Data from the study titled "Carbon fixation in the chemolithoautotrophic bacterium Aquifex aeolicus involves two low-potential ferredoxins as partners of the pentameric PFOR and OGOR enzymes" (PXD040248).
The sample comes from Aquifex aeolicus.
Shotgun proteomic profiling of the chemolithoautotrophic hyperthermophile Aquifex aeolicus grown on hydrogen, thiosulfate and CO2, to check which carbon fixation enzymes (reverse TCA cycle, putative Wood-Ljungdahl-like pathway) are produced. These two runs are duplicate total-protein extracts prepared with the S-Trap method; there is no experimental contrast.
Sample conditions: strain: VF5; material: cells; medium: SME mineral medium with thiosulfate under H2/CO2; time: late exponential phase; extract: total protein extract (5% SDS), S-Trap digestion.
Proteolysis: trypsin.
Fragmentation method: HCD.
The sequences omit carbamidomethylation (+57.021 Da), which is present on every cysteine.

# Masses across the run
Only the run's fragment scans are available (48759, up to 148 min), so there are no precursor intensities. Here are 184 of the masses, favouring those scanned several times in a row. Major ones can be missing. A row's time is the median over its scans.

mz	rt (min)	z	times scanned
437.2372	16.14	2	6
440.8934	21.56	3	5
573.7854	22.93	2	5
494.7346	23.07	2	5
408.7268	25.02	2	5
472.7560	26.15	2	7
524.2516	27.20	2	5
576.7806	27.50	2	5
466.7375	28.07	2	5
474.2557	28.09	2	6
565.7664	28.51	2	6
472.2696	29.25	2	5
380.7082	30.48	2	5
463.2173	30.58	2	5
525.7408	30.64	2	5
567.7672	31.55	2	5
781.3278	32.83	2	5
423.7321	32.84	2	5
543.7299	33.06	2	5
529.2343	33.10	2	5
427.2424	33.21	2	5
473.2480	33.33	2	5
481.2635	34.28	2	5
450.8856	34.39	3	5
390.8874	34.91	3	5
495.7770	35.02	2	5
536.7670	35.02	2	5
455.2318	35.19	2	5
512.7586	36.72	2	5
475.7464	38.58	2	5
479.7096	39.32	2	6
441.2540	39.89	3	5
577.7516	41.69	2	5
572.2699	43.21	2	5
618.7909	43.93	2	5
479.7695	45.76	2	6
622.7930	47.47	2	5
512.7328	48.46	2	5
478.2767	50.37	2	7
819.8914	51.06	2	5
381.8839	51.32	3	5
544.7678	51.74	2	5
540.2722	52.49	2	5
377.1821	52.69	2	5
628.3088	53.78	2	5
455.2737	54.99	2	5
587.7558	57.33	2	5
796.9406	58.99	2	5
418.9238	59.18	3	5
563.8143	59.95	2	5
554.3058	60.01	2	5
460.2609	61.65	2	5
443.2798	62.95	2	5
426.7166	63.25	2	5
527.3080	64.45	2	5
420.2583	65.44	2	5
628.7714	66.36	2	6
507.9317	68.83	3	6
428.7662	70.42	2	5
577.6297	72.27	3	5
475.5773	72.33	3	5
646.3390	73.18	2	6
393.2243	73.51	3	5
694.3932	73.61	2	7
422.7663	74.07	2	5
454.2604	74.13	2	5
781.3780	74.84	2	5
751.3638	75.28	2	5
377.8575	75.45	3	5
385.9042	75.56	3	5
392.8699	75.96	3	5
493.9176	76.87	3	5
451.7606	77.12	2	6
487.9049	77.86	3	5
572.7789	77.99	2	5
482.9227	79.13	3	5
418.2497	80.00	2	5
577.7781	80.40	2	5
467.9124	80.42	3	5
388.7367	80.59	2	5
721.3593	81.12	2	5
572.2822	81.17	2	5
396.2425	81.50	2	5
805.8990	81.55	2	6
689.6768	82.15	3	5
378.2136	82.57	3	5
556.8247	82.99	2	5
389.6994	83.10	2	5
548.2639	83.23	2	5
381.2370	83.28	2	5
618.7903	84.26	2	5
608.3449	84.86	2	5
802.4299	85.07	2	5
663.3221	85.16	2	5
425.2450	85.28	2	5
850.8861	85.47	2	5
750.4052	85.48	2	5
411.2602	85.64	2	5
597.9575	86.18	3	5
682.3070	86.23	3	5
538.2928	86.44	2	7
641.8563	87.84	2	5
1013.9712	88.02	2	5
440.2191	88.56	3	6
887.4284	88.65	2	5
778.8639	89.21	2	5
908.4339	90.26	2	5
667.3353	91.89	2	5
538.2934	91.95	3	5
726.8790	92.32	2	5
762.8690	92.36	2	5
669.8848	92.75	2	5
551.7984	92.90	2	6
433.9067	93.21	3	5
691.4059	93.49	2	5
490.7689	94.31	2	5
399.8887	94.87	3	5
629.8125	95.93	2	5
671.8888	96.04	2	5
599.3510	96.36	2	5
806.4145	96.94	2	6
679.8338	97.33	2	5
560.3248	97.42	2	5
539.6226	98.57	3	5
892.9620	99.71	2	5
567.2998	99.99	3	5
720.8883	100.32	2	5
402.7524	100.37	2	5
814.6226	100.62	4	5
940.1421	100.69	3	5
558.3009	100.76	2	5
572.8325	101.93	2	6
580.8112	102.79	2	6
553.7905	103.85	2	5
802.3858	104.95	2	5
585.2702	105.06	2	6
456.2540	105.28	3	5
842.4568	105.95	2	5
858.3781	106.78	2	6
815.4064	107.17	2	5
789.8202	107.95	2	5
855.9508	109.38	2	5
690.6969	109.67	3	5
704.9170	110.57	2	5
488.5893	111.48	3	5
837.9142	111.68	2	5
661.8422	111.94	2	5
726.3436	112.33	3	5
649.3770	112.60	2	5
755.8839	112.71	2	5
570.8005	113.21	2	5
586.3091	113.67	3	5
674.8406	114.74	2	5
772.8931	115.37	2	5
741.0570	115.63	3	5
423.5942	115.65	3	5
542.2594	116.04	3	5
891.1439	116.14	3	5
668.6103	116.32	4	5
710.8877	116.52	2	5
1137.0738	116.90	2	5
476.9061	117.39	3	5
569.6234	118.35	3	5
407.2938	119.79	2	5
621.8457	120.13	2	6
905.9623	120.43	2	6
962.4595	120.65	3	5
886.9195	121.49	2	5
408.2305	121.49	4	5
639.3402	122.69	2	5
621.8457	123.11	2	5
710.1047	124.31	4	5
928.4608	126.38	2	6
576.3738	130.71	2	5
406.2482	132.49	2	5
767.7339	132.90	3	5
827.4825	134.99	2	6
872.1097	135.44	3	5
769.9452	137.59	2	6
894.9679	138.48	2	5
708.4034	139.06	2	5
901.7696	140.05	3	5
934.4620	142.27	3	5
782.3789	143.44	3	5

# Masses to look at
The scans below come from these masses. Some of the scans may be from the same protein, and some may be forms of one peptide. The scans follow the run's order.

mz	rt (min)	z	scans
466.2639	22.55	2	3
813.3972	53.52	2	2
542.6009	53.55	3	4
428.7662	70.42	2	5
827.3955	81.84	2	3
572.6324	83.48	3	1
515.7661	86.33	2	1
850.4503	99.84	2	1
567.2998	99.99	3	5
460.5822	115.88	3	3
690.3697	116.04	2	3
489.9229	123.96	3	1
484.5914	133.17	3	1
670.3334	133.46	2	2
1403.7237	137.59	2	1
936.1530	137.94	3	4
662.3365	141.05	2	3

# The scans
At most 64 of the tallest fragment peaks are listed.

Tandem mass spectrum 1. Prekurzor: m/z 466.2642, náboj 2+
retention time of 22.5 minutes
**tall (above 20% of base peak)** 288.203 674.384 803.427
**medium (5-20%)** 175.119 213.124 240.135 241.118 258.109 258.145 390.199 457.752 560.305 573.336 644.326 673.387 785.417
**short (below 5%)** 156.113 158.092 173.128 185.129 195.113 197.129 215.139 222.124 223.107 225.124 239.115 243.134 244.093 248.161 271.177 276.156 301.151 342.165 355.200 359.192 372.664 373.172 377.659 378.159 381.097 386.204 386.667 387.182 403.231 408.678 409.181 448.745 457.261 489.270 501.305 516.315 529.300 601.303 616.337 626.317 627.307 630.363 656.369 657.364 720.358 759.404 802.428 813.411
Identified fragments: y1 (175.119), y2 (288.203), y3 (403.231), y4 (516.315), y5 (573.336), y6 (674.384), y7 (803.427), b2 (258.145), b3 (359.192), b5 (529.300), b6 (644.326), y1-NH3 (158.092), y2-NH3 (271.177), y3-NH3 (386.204), y6-H2O (656.369), y7-H2O (785.417), b2-H2O (240.135), b2-NH3 (241.118), b3-NH3 (342.165), b6-H2O (626.317), a5 (501.305), prec-H2O^2 (457.261), prec-NH3^2 (457.752)
Candidate sequences:
  KETGIDLR | 99%
Protein: Chaperone protein DnaK (dnaK, O67118)
Probable second peptide in the scan: GAEIAVNEK/2 at m/z 465.75, with b3 (258.109), y2 (276.156), y3 (390.199), y4 (489.270), y5 (560.305), y6 (673.387), y7 (802.428)

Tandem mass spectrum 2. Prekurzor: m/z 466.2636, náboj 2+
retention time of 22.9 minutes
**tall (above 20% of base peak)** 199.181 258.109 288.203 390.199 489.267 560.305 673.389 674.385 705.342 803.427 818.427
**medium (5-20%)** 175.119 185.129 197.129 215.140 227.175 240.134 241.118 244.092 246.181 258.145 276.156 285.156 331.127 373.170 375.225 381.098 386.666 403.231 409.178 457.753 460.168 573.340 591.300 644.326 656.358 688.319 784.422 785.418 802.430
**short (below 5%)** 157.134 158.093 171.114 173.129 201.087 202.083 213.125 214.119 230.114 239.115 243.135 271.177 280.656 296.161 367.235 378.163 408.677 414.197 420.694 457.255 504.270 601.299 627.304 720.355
The same precursor as scan 1 and at about the same time. Shared peaks include scan 1's b2, b6, y1, y2, y3, y5, y6 and y7.
Identified fragments: y1 (175.119), y2 (288.203), y3 (403.231), y5 (573.340), y6 (674.385), y7 (803.427), b2 (258.145), b6 (644.326), y1-NH3 (158.093), y2-NH3 (271.177), y7-H2O (785.418), b2-H2O (240.134), b2-NH3 (241.118), b6-NH3 (627.304), prec-H2O^2 (457.255), prec-NH3^2 (457.753)
Candidate sequences:
  KETGIDLR | 99%
Protein: Chaperone protein DnaK (dnaK, O67118)
Probable second peptide in the scan: GAEIAVNEK/2 at m/z 465.75, with b3 (258.109), y2 (276.156), y3 (390.199), y4 (489.267), y5 (560.305), y6 (673.389), y7 (802.430)

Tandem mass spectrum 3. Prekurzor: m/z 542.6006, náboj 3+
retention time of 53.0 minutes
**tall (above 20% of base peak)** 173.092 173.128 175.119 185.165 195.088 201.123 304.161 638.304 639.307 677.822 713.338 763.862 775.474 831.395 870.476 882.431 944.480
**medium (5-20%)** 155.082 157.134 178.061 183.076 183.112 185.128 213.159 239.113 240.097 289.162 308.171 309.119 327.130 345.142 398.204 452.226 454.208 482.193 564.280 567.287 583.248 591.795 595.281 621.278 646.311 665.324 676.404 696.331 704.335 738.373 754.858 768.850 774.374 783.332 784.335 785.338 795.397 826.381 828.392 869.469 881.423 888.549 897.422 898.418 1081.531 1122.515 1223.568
Identified fragments: y1 (175.119), y2 (304.161), y5 (646.311), y7 (774.374), y8 (831.395), y9 (944.480), y10 (1081.531), y11^2 (591.795), y13^2 (677.822), y14^2 (713.338), y15^2 (763.862), b2 (201.123), b8 (795.397), b8^2 (398.204), y14-H2O^2 (704.335), y15-H2O^2 (754.858), b2-H2O (183.112), a2 (173.128), internal-TA-H2O (155.082), internal-TA (173.092), internal-TH (239.113), internal-HLG (308.171), internal-TAGD (345.142)
Candidate sequences:
  VTAGDTHLGGANIDER | 99%
Protein: Chaperone protein DnaK (dnaK, O67118)

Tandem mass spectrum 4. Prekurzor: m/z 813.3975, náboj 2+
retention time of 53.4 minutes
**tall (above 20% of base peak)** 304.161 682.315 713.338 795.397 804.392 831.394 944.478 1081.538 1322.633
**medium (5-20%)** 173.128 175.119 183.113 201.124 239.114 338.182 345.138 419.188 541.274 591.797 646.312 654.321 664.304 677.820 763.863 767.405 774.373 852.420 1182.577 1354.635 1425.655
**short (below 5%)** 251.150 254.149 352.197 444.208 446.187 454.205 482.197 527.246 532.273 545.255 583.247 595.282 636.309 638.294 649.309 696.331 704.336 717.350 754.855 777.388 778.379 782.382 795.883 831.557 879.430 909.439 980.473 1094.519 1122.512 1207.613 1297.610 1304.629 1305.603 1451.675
Same neutral mass as scan 3, in a different charge state and at about the same time. Shared peaks include that scan's y7, y8, y9, y10, y11^2, y13^2, y14^2 and y15^2.
Identified fragments: y1 (175.119), y2 (304.161), y3 (419.188), y4 (532.273), y5 (646.312), y6 (717.350), y7 (774.373), y8 (831.394), y9 (944.478), y10 (1081.538), y10^2 (541.274), y11 (1182.577), y11^2 (591.797), y12 (1297.610), y12^2 (649.309), y13 (1354.635), y13^2 (677.820), y14^2 (713.338), y15^2 (763.863), b2 (201.124), b5 (444.208), b6 (545.255), b7 (682.315), b8 (795.397), b9 (852.420), b10 (909.439), b11 (980.473), b12 (1094.519), b13 (1207.613), b14 (1322.633), b15 (1451.675), y14-H2O^2 (704.336), y15-H2O^2 (754.855), b2-H2O (183.113), b3-H2O (254.149), b6-H2O (527.246), b7-H2O (664.304), b8-H2O (777.388), b14-H2O (1304.629), b14-NH3 (1305.603), a2 (173.128), a7 (654.321), a8 (767.405), prec-H2O^2 (804.392), internal-TH (239.114), internal-HL (251.150), internal-TAGD (345.138), internal-THL (352.197)
Candidate sequences:
  VTAGDTHLGGANIDER | 99%
Protein: Chaperone protein DnaK (dnaK, O67118)

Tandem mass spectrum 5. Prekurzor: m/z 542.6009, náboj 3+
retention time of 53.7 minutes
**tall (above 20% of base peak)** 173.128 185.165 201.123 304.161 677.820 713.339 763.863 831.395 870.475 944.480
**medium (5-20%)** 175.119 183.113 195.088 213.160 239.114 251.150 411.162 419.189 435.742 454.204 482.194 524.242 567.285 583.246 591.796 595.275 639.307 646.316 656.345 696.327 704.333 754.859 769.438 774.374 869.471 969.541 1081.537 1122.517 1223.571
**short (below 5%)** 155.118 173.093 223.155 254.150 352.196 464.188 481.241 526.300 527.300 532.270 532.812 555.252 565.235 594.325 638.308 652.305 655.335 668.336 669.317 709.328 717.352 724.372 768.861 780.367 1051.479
The same neutral mass as scan 4, at another charge and at about the same time. Shared peaks include scan 4's y7, y8, y9, y10, y11^2, y13^2, y14^2 and y15^2.
Identified fragments: y1 (175.119), y2 (304.161), y3 (419.189), y4 (532.270), y5 (646.316), y6 (717.352), y7 (774.374), y8 (831.395), y9 (944.480), y10 (1081.537), y11^2 (591.796), y13^2 (677.820), y14^2 (713.339), y15^2 (763.863), b2 (201.123), y14-H2O^2 (704.333), y15-H2O^2 (754.859), b2-H2O (183.113), b3-H2O (254.150), a2 (173.128), internal-TA (173.093), internal-HL-CO (223.155), internal-TH (239.114), internal-HL (251.150), internal-THL (352.196), internal-GDTH (411.162)
Candidate sequences:
  VTAGDTHLGGANIDER | 99%
Protein: Chaperone protein DnaK (dnaK, O67118)

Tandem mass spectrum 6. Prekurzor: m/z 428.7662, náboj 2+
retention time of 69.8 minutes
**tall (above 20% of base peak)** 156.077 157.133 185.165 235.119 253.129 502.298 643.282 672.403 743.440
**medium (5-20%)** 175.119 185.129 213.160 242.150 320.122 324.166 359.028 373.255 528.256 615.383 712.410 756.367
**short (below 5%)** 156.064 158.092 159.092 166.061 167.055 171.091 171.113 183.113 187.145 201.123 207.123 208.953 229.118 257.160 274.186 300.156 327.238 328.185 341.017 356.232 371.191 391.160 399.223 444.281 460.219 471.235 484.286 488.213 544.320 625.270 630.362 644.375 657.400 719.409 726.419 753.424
Identified fragments: y1 (175.119), y2 (274.186), y3 (373.255), y4 (502.298), y5 (615.383), y6 (672.403), y7 (743.440), b2 (185.129), b3 (242.150), y1-NH3 (158.092), y2-NH3 (257.160), y3-NH3 (356.232), y4-H2O (484.286), y7-NH3 (726.419), a2 (157.133), internal-GL (171.113), internal-EV-CO (201.123), internal-EV (229.118), internal-GLE (300.156), internal-EVV (328.185), internal-AGLE (371.191), internal-GLEV (399.223)
Candidate sequences:
  IAGLEVVR | 99%
Protein: Chaperone protein DnaK (dnaK, O67118)

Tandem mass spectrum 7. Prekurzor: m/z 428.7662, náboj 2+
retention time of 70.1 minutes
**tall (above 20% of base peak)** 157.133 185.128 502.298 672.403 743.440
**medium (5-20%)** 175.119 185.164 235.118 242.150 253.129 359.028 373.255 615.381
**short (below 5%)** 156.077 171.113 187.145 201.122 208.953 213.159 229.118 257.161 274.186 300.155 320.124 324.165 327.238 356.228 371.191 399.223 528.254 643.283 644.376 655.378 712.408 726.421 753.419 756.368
Same precursor as scan 6 and at about the same time. Shared peaks include that scan's b3, y1, y2, y3, y4, y5, y6 and y7.
Identified fragments: y1 (175.119), y2 (274.186), y3 (373.255), y4 (502.298), y5 (615.381), y6 (672.403), y7 (743.440), b2 (185.128), b3 (242.150), y2-NH3 (257.161), y3-NH3 (356.228), y6-NH3 (655.378), a2 (157.133), internal-GL (171.113), internal-EV-CO (201.122), internal-EV (229.118), internal-GLE (300.155), internal-AGLE (371.191), internal-GLEV (399.223)
Candidate sequences:
  IAGLEVVR | 99%
Protein: Chaperone protein DnaK (dnaK, O67118)

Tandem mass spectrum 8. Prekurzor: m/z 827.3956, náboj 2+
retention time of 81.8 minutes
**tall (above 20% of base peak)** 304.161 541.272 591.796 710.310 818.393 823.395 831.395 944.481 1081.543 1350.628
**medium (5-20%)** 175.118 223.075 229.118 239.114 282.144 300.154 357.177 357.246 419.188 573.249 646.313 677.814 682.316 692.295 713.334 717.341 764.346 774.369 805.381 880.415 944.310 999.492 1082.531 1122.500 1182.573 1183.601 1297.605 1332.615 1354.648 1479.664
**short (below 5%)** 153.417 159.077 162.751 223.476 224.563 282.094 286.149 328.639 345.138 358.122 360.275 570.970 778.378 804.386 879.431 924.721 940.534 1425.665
Against scan 5, this peptide measures about 28.00 Da heavier. The peaks in common include that scan's y6, y7, y8, y9, y10, y11^2, y13^2 and y14^2. Moved by the same mass: that scan's b2 to 229.118.
Identified fragments: y1 (175.118), y2 (304.161), y3 (419.188), y5 (646.313), y6 (717.341), y7 (774.369), y8 (831.395), y9 (944.481), y10 (1081.543), y10^2 (541.272), y11 (1182.573), y11^2 (591.796), y12 (1297.605), y13 (1354.648), y13^2 (677.814), y14 (1425.665), y14^2 (713.334), b2 (229.118), b3 (300.154), b4 (357.177), b6 (573.249), b7 (710.310), b8 (823.395), b9 (880.415), b12 (1122.500), b14 (1350.628), b15 (1479.664), y2-H2O (286.149), b3-H2O (282.144), b7-H2O (692.295), b8-H2O (805.381), b14-H2O (1332.615), a7 (682.316), prec-H2O^2 (818.393), internal-TH (239.114), internal-TAGD (345.138)
Candidate sequences:
  (+27.99)-VTAGDTHLGGANIDER | 90%
Protein: Chaperone protein DnaK (dnaK, O67118)

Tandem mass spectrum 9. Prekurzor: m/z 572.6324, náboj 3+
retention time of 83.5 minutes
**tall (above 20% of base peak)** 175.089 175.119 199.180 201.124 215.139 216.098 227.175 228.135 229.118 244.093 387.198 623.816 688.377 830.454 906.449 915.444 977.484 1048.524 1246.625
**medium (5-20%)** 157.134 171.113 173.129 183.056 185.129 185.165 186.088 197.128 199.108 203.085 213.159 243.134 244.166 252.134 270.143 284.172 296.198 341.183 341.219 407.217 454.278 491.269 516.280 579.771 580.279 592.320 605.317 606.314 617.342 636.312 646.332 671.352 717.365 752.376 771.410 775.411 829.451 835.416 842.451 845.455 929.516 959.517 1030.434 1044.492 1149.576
Identified fragments: y2 (284.172), y4 (454.278), y5 (617.342), y6 (688.377), y7 (835.416), y8 (906.449), y9 (977.484), y10 (1048.524), y11 (1149.576), y12 (1246.625), y12^2 (623.816), b2 (227.175), b3 (341.219), y6-NH3 (671.352), y7-CH4SO (771.410), y8-CH4SO (842.451), a2 (199.180), internal-PTA-H2O (252.134), internal-PTA (270.143), internal-PTAA (341.183)
Candidate sequences:
  ILNEPTAAAM(+15.99)AYGLHK | 99%
Protein: Chaperone protein DnaK (dnaK, O67118)

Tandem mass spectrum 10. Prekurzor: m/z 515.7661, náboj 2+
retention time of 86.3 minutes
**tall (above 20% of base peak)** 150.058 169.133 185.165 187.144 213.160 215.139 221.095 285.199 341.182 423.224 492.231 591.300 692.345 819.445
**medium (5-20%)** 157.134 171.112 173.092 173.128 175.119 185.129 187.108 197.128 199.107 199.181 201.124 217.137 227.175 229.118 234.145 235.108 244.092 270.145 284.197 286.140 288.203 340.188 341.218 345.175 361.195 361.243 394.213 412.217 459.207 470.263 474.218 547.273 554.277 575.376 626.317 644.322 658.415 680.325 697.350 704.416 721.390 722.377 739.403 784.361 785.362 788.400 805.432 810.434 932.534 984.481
Relative to scan 9, this peptide measures about 685.36 Da lighter. Recurring here: scan 9's b2 and b3. Moved by the same mass: that scan's y7 to 150.058 (y1 here), y8 to 221.095 (y2 here).
Identified fragments: y1 (150.058), y2 (221.095), b2 (227.175), b3 (341.218), b4 (470.263), b7 (739.403), b8 (810.434), b7-H2O (721.390), b7-NH3 (722.377), a2 (199.181), internal-PTA (270.145), internal-PTAA (341.182), internal-PTAAA (412.217)
Candidate sequences:
  ILNEPTAAAM | 99%
Protein: Chaperone protein DnaK (dnaK, O67118)

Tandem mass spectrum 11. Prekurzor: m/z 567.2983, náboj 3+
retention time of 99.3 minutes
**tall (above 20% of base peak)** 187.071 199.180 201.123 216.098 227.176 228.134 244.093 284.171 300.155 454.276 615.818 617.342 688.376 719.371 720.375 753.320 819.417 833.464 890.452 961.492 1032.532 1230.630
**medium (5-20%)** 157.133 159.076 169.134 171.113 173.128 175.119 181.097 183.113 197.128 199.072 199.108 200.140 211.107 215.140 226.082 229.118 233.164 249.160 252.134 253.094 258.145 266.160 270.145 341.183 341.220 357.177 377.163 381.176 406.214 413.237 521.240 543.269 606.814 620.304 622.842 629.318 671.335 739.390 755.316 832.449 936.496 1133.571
Against scan 9, this peptide measures about 16.00 Da lighter. The peaks in common include scan 9's b2, b3, y2, y4, y5 and y6. Shifted by that mass: that scan's y7 to 819.417, y8 to 890.452, y9 to 961.492, y10 to 1032.532, y11 to 1133.571.
Identified fragments: y2 (284.171), y4 (454.276), y5 (617.342), y6 (688.376), y7 (819.417), y8 (890.452), y9 (961.492), y10 (1032.532), y11 (1133.571), y12 (1230.630), y12^2 (615.818), b2 (227.176), b3 (341.220), b7 (739.390), y2-H2O (266.160), y12-H2O^2 (606.814), y13-H2O^2 (671.335), a2 (199.180), internal-GL (171.113), internal-PT-H2O (181.097), internal-PT (199.108), internal-LN-CO (200.140), internal-NE-CO (216.098), internal-NE-H2O (226.082), internal-LN (228.134), internal-NE (244.093), internal-PTA-H2O (252.134), internal-PTA (270.145), internal-PTAA (341.183), internal-LNE (357.177)
Candidate sequences:
  ILNEPTAAAMAYGLHK | 99%
Protein: Chaperone protein DnaK (dnaK, O67118)
Probable second peptide in the scan: DALIVVDMQK/2 at m/z 566.31, with b2 (187.071), b3 (300.155), y3 (406.214), b4 (413.237), y4 (521.240), y5 (620.304), y6 (719.371)

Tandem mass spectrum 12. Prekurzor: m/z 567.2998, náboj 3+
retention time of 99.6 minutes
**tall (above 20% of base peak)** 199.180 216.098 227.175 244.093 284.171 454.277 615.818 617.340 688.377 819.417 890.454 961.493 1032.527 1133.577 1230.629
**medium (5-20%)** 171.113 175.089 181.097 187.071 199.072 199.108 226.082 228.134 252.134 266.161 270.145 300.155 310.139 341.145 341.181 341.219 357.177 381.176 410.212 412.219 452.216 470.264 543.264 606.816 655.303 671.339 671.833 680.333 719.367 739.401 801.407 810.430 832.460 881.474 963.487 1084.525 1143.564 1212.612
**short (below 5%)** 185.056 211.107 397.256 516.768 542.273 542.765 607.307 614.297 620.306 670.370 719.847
Same precursor as scan 11 and at about the same time. Recurring here: scan 11's y6, y7, y8, y9, y10, y11, y12 and y12^2.
Identified fragments: y2 (284.171), y3 (397.256), y4 (454.277), y5 (617.340), y6 (688.377), y7 (819.417), y7^2 (410.212), y8 (890.454), y9 (961.493), y10 (1032.527), y10^2 (516.768), y11 (1133.577), y12 (1230.629), y12^2 (615.818), y13^2 (680.333), b2 (227.175), b3 (341.219), b4 (470.264), b7 (739.401), b8 (810.430), b9 (881.474), y2-H2O (266.161), y12-H2O (1212.612), y12-H2O^2 (606.816), y12-NH3^2 (607.307), y13-NH3^2 (671.833), a2 (199.180), internal-GL (171.113), internal-PT-H2O (181.097), internal-PT (199.108), internal-NE-CO (216.098), internal-NE-H2O (226.082), internal-LN (228.134), internal-NE (244.093), internal-PTA-H2O (252.134), internal-PTA (270.145), internal-NEP (341.145), internal-PTAA (341.181), internal-LNE (357.177), internal-PTAAA (412.219)
Candidate sequences:
  ILNEPTAAAMAYGLHK | 99%
Protein: Chaperone protein DnaK (dnaK, O67118)

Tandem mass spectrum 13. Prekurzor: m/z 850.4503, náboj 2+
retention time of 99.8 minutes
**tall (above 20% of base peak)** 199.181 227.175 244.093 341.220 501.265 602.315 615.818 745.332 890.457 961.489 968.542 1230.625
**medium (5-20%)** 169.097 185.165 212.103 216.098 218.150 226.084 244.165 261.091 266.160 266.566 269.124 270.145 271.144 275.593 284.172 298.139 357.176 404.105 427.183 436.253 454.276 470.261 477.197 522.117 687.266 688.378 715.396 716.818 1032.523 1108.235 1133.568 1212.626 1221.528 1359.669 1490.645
Same neutral mass as scan 12, at another charge and at about the same time. Recurring here: scan 12's y4, y6, y8, y9, y10, y11, y12 and y12^2.
Identified fragments: y2 (284.172), y4 (454.276), y6 (688.378), y8 (890.457), y9 (961.489), y10 (1032.523), y11 (1133.568), y12 (1230.625), y12^2 (615.818), y13 (1359.669), b2 (227.175), b3 (341.220), b4 (470.261), y2-H2O (266.160), y12-H2O (1212.626), a2 (199.181), internal-NE-CO (216.098), internal-NE-H2O (226.084), internal-NE (244.093), internal-PTA (270.145), internal-LNE (357.176)
Candidate sequences:
  ILNEPTAAAMAYGLHK | 90%
Protein: Chaperone protein DnaK (dnaK, O67118)

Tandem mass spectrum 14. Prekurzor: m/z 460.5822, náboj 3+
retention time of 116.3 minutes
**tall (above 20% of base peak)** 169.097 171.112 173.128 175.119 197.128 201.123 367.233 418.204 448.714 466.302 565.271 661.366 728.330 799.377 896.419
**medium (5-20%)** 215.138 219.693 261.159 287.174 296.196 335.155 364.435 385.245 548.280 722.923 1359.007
Identified fragments: y1 (175.119), y3 (418.204), y4 (565.271), y5 (728.330), y6 (799.377), y7 (896.419), y7^2 (448.714), b2 (171.112), b4 (385.245), b4-H2O (367.233), b5-H2O (466.302), internal-PA (169.097), internal-TV-CO (173.128), internal-VP (197.128), internal-TV (201.123), internal-IT (215.138)
Candidate sequences:
  AVITVPAYFNER | 99%
Protein: Chaperone protein DnaK (dnaK, O67118)

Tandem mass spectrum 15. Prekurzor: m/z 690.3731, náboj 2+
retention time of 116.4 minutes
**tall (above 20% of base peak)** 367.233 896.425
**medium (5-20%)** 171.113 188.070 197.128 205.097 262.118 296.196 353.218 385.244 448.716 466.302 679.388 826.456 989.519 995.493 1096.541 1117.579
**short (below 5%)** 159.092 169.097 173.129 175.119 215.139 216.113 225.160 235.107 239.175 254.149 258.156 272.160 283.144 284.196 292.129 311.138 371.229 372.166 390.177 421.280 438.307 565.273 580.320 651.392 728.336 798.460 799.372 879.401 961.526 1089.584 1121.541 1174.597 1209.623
The same neutral mass as scan 14, in a different charge state and at about the same time. Shared peaks include that scan's b2, b4, y1, y4, y5, y6, y7 and y7^2.
Identified fragments: y1 (175.119), y4 (565.273), y5 (728.336), y6 (799.372), y7 (896.425), y7^2 (448.716), y8 (995.493), y9 (1096.541), y10 (1209.623), b2 (171.113), b3 (284.196), b4 (385.244), y7-NH3 (879.401), b4-H2O (367.233), b5-H2O (466.302), internal-PA (169.097), internal-VP (197.128), internal-IT (215.139), internal-AY (235.107), internal-FN (262.118), internal-YF-CO (283.144), internal-YF (311.138)
Candidate sequences:
  AVITVPAYFNER | 90%
Protein: Chaperone protein DnaK (dnaK, O67118)

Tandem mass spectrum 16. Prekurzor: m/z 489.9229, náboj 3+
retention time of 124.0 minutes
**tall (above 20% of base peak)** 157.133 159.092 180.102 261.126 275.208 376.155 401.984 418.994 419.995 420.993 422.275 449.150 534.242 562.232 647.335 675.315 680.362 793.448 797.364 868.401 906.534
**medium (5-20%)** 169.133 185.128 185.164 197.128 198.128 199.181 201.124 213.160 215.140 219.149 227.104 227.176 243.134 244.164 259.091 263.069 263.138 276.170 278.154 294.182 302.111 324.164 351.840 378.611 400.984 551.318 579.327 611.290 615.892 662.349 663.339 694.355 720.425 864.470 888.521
Identified fragments: y2 (275.208), y3 (422.275), y4 (551.318), y5 (680.362), y6 (793.448), y7 (906.534), b2 (261.126), b3 (376.155), b4 (562.232), b5 (675.315), y5-H2O (662.349), y5-NH3 (663.339), y7-H2O (888.521), b2-CH4SO (197.128), a4 (534.242), internal-M(+15.99)DW (449.150), Imm-W (159.092)
Candidate sequences:
  IM(+15.99)DWLIEEFKK | 99%
Protein: Chaperone protein DnaK (dnaK, O67118)

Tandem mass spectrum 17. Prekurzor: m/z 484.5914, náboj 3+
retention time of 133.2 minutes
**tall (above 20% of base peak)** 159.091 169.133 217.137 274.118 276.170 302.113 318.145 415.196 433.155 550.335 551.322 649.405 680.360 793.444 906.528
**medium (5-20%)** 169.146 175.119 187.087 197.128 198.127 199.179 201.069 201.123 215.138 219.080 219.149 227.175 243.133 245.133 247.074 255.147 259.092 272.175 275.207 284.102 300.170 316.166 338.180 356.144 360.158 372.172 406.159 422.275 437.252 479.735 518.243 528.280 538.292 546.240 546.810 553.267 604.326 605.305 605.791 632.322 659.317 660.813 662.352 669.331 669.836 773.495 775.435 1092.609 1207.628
Relative to scan 16, this peptide measures about 15.99 Da lighter. Recurring here: that scan's y2, y3, y4, y5, y6 and y7. Moved by the same mass: scan 16's b2 to 245.133, b3 to 360.158, b4 to 546.240, b5 to 659.317.
Identified fragments: y2 (275.207), y3 (422.275), y4 (551.322), y5 (680.360), y6 (793.444), y7 (906.528), y8 (1092.609), y8^2 (546.810), y9 (1207.628), y9^2 (604.326), y10^2 (669.836), b2 (245.133), b3 (360.158), b4 (546.240), b5 (659.317), y5-H2O (662.352), y6-H2O (775.435), y8-NH3^2 (538.292), a2 (217.137), a4 (518.243), internal-LI-CO (199.179), internal-IE-CO (215.138), internal-MD-CO (219.080), internal-LI (227.175), internal-IE (243.133), internal-MD (247.074), internal-EE (259.092), internal-WL-CO (272.175), internal-DW-CO (274.118), internal-FK (276.170), internal-WL (300.170), internal-DW (302.113), internal-EEF (406.159), internal-DWL (415.196), internal-MDW (433.155), internal-DWLI (528.280), Imm-W (159.091)
Candidate sequences:
  IMDWLIEEFKK | 99%
Protein: Chaperone protein DnaK (dnaK, O67118)

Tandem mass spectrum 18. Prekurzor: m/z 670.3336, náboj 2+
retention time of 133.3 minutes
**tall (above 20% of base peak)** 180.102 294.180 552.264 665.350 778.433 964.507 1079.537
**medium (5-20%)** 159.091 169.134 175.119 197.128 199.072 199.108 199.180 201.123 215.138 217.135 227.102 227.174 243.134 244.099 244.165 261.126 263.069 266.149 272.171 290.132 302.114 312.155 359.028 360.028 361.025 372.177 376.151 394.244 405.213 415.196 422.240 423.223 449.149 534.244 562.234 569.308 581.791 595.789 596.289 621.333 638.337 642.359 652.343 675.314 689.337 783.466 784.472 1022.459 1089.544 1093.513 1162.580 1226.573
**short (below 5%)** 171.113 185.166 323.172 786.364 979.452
Relative to scan 16, this peptide measures about 128.09 Da lighter. Recurring here: that scan's b2, b3, b4 and b5. Moved by the same mass: scan 16's y3 to 294.180 (y2 here), y4 to 423.223 (y3 here), y5 to 552.264 (y4 here), y6 to 665.350 (y5 here), y7 to 778.433 (y6 here).
Identified fragments: y2 (294.180), y3 (423.223), y4 (552.264), y5 (665.350), y6 (778.433), y7 (964.507), y8 (1079.537), y9 (1226.573), b2 (261.126), b3 (376.151), b4 (562.234), b5 (675.314), y3-H2O (405.213), y9-CH4SO (1162.580), b2-CH4SO (197.128), b3-CH4SO (312.155), prec-CH4SO^2 (638.337), internal-IEE (372.177), internal-DWL (415.196), internal-M(+15.99)DW (449.149), Imm-W (159.091)
Candidate sequences:
  IM(+15.99)DWLIEEFK | 99%
Protein: Chaperone protein DnaK (dnaK, O67118)

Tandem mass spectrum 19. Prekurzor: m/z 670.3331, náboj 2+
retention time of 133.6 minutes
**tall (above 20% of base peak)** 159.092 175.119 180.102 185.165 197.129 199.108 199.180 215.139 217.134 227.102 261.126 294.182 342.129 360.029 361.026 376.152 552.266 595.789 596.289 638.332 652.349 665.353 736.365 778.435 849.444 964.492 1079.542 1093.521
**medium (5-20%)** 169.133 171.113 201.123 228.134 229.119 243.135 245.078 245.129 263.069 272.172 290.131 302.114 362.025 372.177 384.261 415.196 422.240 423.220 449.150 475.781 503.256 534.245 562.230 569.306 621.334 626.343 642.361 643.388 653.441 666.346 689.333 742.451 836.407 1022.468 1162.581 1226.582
The same precursor as scan 18 and at about the same time. Shared peaks include scan 18's b4, y2, y3, y4, y5, y6, y8 and y9.
Identified fragments: y2 (294.182), y3 (423.220), y4 (552.266), y5 (665.353), y6 (778.435), y8 (1079.542), y9 (1226.582), b2 (261.126), b3 (376.152), b4 (562.230), y9-CH4SO (1162.581), b2-CH4SO (197.129), prec-CH4SO^2 (638.332), internal-IEE (372.177), internal-DWL (415.196), internal-M(+15.99)DW (449.150), Imm-W (159.092)
Candidate sequences:
  IM(+15.99)DWLIEEFK | 99%
Protein: Chaperone protein DnaK (dnaK, O67118)

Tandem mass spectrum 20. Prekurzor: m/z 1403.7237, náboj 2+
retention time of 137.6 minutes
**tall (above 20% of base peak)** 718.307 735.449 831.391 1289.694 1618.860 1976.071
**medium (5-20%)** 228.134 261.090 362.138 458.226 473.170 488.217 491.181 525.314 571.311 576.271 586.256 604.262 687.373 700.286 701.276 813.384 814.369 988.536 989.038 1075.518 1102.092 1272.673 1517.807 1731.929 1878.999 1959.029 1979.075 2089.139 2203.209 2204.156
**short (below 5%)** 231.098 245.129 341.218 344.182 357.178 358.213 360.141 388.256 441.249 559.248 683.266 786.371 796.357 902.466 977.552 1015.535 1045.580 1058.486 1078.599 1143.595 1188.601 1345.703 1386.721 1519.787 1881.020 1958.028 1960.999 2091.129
Identified fragments: y3 (388.256), y4 (525.314), y6 (735.449), y8 (977.552), y9 (1078.599), y11 (1289.694), y13 (1517.807), y14 (1618.860), y15 (1731.929), y16 (1878.999), y17 (1976.071), y17^2 (988.536), y18 (2089.139), y19 (2203.209), y19^2 (1102.092), b2 (261.090), b3 (362.138), b4 (491.181), b5 (604.262), b6 (718.307), b7 (831.391), b9 (1075.518), b10 (1188.601), y11-NH3 (1272.673), y12-H2O (1386.721), y17-H2O (1958.028), y17-NH3 (1959.029), b4-H2O (473.170), b5-H2O (586.256), b6-NH3 (701.276), b7-H2O (813.384), b7-NH3 (814.369), b9-NH3 (1058.486), a5 (576.271), internal-IN (228.134), internal-ET (231.098), internal-PF (245.129), internal-INL (341.218), internal-TEI (344.182), internal-EIN (357.178), internal-LPF (358.213), internal-ETE (360.141), internal-TEIN (458.226), internal-PFITID (687.373), y17^2 M+1 (989.038)
Candidate sequences:
  METEINLPFITIDPNTNQPLHLQK | 99%
Protein: Chaperone protein DnaK (dnaK, O67118)

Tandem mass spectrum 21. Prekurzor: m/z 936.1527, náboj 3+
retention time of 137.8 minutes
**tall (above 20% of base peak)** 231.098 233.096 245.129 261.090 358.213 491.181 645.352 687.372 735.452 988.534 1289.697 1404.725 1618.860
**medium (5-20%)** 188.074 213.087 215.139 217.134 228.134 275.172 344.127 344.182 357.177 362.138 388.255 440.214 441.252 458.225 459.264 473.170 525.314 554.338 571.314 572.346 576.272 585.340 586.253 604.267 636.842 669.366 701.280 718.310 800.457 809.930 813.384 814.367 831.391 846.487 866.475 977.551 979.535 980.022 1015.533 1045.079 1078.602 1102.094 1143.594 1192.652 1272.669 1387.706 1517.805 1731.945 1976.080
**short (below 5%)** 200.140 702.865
Same neutral mass as scan 20, in a different charge state and at about the same time. The peaks in common include scan 20's y8, y9, y11, y13, y14, y15, y17^2 and y19^2.
Identified fragments: y2 (275.172), y3 (388.255), y4 (525.314), y6 (735.452), y8 (977.551), y9 (1078.602), y10 (1192.652), y11 (1289.697), y11^2 (645.352), y12 (1404.725), y12^2 (702.865), y13 (1517.805), y14 (1618.860), y14^2 (809.930), y15 (1731.945), y15^2 (866.475), y17^2 (988.534), y18^2 (1045.079), y19^2 (1102.094), b2 (261.090), b3 (362.138), b4 (491.181), b5 (604.267), b6 (718.310), b7 (831.391), y7-NH3 (846.487), y11-NH3 (1272.669), y11-NH3^2 (636.842), y12-NH3 (1387.706), y17-H2O^2 (979.535), y17-NH3^2 (980.022), b3-H2O (344.127), b4-H2O (473.170), b5-H2O (586.253), b6-NH3 (701.280), b7-H2O (813.384), b7-NH3 (814.367), a2 (233.096), a5 (576.272), internal-IN-CO (200.140), internal-DP (213.087), internal-IT (215.139), internal-PF-CO (217.134), internal-IN (228.134), internal-ET (231.098), internal-PF (245.129), internal-TEI (344.182), internal-EIN (357.177), internal-LPF (358.213), internal-IDPN (440.214), internal-TEIN (458.225), internal-PFIT (459.264), internal-PFITI (572.346), internal-PFITID (687.372)
Candidate sequences:
  METEINLPFITIDPNTNQPLHLQK | 99%
Protein: Chaperone protein DnaK (dnaK, O67118)

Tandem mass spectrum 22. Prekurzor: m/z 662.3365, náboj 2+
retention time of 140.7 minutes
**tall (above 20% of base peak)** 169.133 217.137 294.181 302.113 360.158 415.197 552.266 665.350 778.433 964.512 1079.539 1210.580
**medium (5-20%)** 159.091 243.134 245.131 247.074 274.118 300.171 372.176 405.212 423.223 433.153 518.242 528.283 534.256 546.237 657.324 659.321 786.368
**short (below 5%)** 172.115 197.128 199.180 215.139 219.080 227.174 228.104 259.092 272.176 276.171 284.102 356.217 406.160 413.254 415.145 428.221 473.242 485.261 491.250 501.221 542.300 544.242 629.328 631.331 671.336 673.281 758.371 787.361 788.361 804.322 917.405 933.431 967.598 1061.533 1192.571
Against scan 19, the neutral mass is about 15.99 Da lighter. Recurring here: that scan's y2, y3, y4, y5, y6 and y8. Moved by the same mass: scan 19's b2 to 245.131, b3 to 360.158, b4 to 546.237, y9 to 1210.580.
Identified fragments: y2 (294.181), y3 (423.223), y4 (552.266), y5 (665.350), y6 (778.433), y7 (964.512), y8 (1079.539), y9 (1210.580), b2 (245.131), b3 (360.158), b4 (546.237), b5 (659.321), y2-H2O (276.171), y3-H2O (405.212), y4-H2O (534.256), y8-H2O (1061.533), y9-H2O (1192.571), a2 (217.137), a4 (518.242), a5 (631.331), internal-LI-CO (199.180), internal-IE-CO (215.139), internal-MD-CO (219.080), internal-LI (227.174), internal-IE (243.134), internal-MD (247.074), internal-EE (259.092), internal-WL-CO (272.176), internal-DW-CO (274.118), internal-WL (300.171), internal-DW (302.113), internal-LIE (356.217), internal-IEE (372.176), internal-EEF (406.160), internal-WLI (413.254), internal-DWL (415.197), internal-MDW (433.153), internal-LIEE (485.261), internal-DWLI (528.283), internal-WLIE (542.300), Imm-W (159.091)
Candidate sequences:
  IMDWLIEEFK | 99%
Protein: Chaperone protein DnaK (dnaK, O67118)

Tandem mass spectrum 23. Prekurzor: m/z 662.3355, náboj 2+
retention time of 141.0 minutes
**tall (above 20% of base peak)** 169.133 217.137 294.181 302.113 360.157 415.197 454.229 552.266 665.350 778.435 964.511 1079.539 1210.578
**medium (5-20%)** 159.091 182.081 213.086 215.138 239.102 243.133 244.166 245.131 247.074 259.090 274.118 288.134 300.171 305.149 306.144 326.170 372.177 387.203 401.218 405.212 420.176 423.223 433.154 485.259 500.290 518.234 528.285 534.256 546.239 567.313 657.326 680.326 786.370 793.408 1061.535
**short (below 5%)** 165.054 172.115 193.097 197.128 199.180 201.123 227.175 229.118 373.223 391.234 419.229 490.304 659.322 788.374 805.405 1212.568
Same precursor as scan 22 and at about the same time. Recurring here: that scan's y2, y3, y4, y5, y6, y7, y8 and y9.
Identified fragments: y2 (294.181), y3 (423.223), y4 (552.266), y5 (665.350), y6 (778.435), y7 (964.511), y8 (1079.539), y9 (1210.578), b2 (245.131), b3 (360.157), b4 (546.239), b5 (659.322), y3-H2O (405.212), y4-H2O (534.256), y8-H2O (1061.535), a2 (217.137), internal-LI-CO (199.180), internal-IE-CO (215.138), internal-LI (227.175), internal-IE (243.133), internal-MD (247.074), internal-EE (259.090), internal-DW-CO (274.118), internal-WL (300.171), internal-DW (302.113), internal-IEE (372.177), internal-DWL (415.197), internal-MDW (433.154), internal-LIEE (485.259), internal-DWLI (528.285), Imm-W (159.091)
Candidate sequences:
  IMDWLIEEFK | 99%
Protein: Chaperone protein DnaK (dnaK, O67118)

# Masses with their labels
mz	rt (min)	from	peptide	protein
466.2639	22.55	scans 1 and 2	KETGIDLR	dnaK
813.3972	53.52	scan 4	VTAGDTHLGGANIDER	dnaK
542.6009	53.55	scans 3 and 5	VTAGDTHLGGANIDER	dnaK
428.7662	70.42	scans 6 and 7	IAGLEVVR	dnaK
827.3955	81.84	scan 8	(+27.99)-VTAGDTHLGGANIDER	dnaK
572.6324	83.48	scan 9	ILNEPTAAAM(+15.99)AYGLHK	dnaK
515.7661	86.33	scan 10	ILNEPTAAAM	dnaK
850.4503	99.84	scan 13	ILNEPTAAAMAYGLHK	dnaK
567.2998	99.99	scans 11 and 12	ILNEPTAAAMAYGLHK	dnaK
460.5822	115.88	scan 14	AVITVPAYFNER	dnaK
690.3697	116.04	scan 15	AVITVPAYFNER	dnaK
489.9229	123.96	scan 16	IM(+15.99)DWLIEEFKK	dnaK
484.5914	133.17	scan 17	IMDWLIEEFKK	dnaK
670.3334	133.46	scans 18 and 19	IM(+15.99)DWLIEEFK	dnaK
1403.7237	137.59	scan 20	METEINLPFITIDPNTNQPLHLQK	dnaK
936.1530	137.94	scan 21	METEINLPFITIDPNTNQPLHLQK	dnaK
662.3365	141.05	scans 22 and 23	IMDWLIEEFK	dnaK

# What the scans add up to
- Scans 1, 2, 3, 4, 5, 6, 7, 8, 9, 10, 11, 12, 13, 14, 15, 16, 17, 18, 19, 20, 21, 22 and 23: 9 peptides of Chaperone protein DnaK (dnaK, O67118). These scans cover residues 142-153, 164-187, 219-252 and 276-299 of its 632 residues.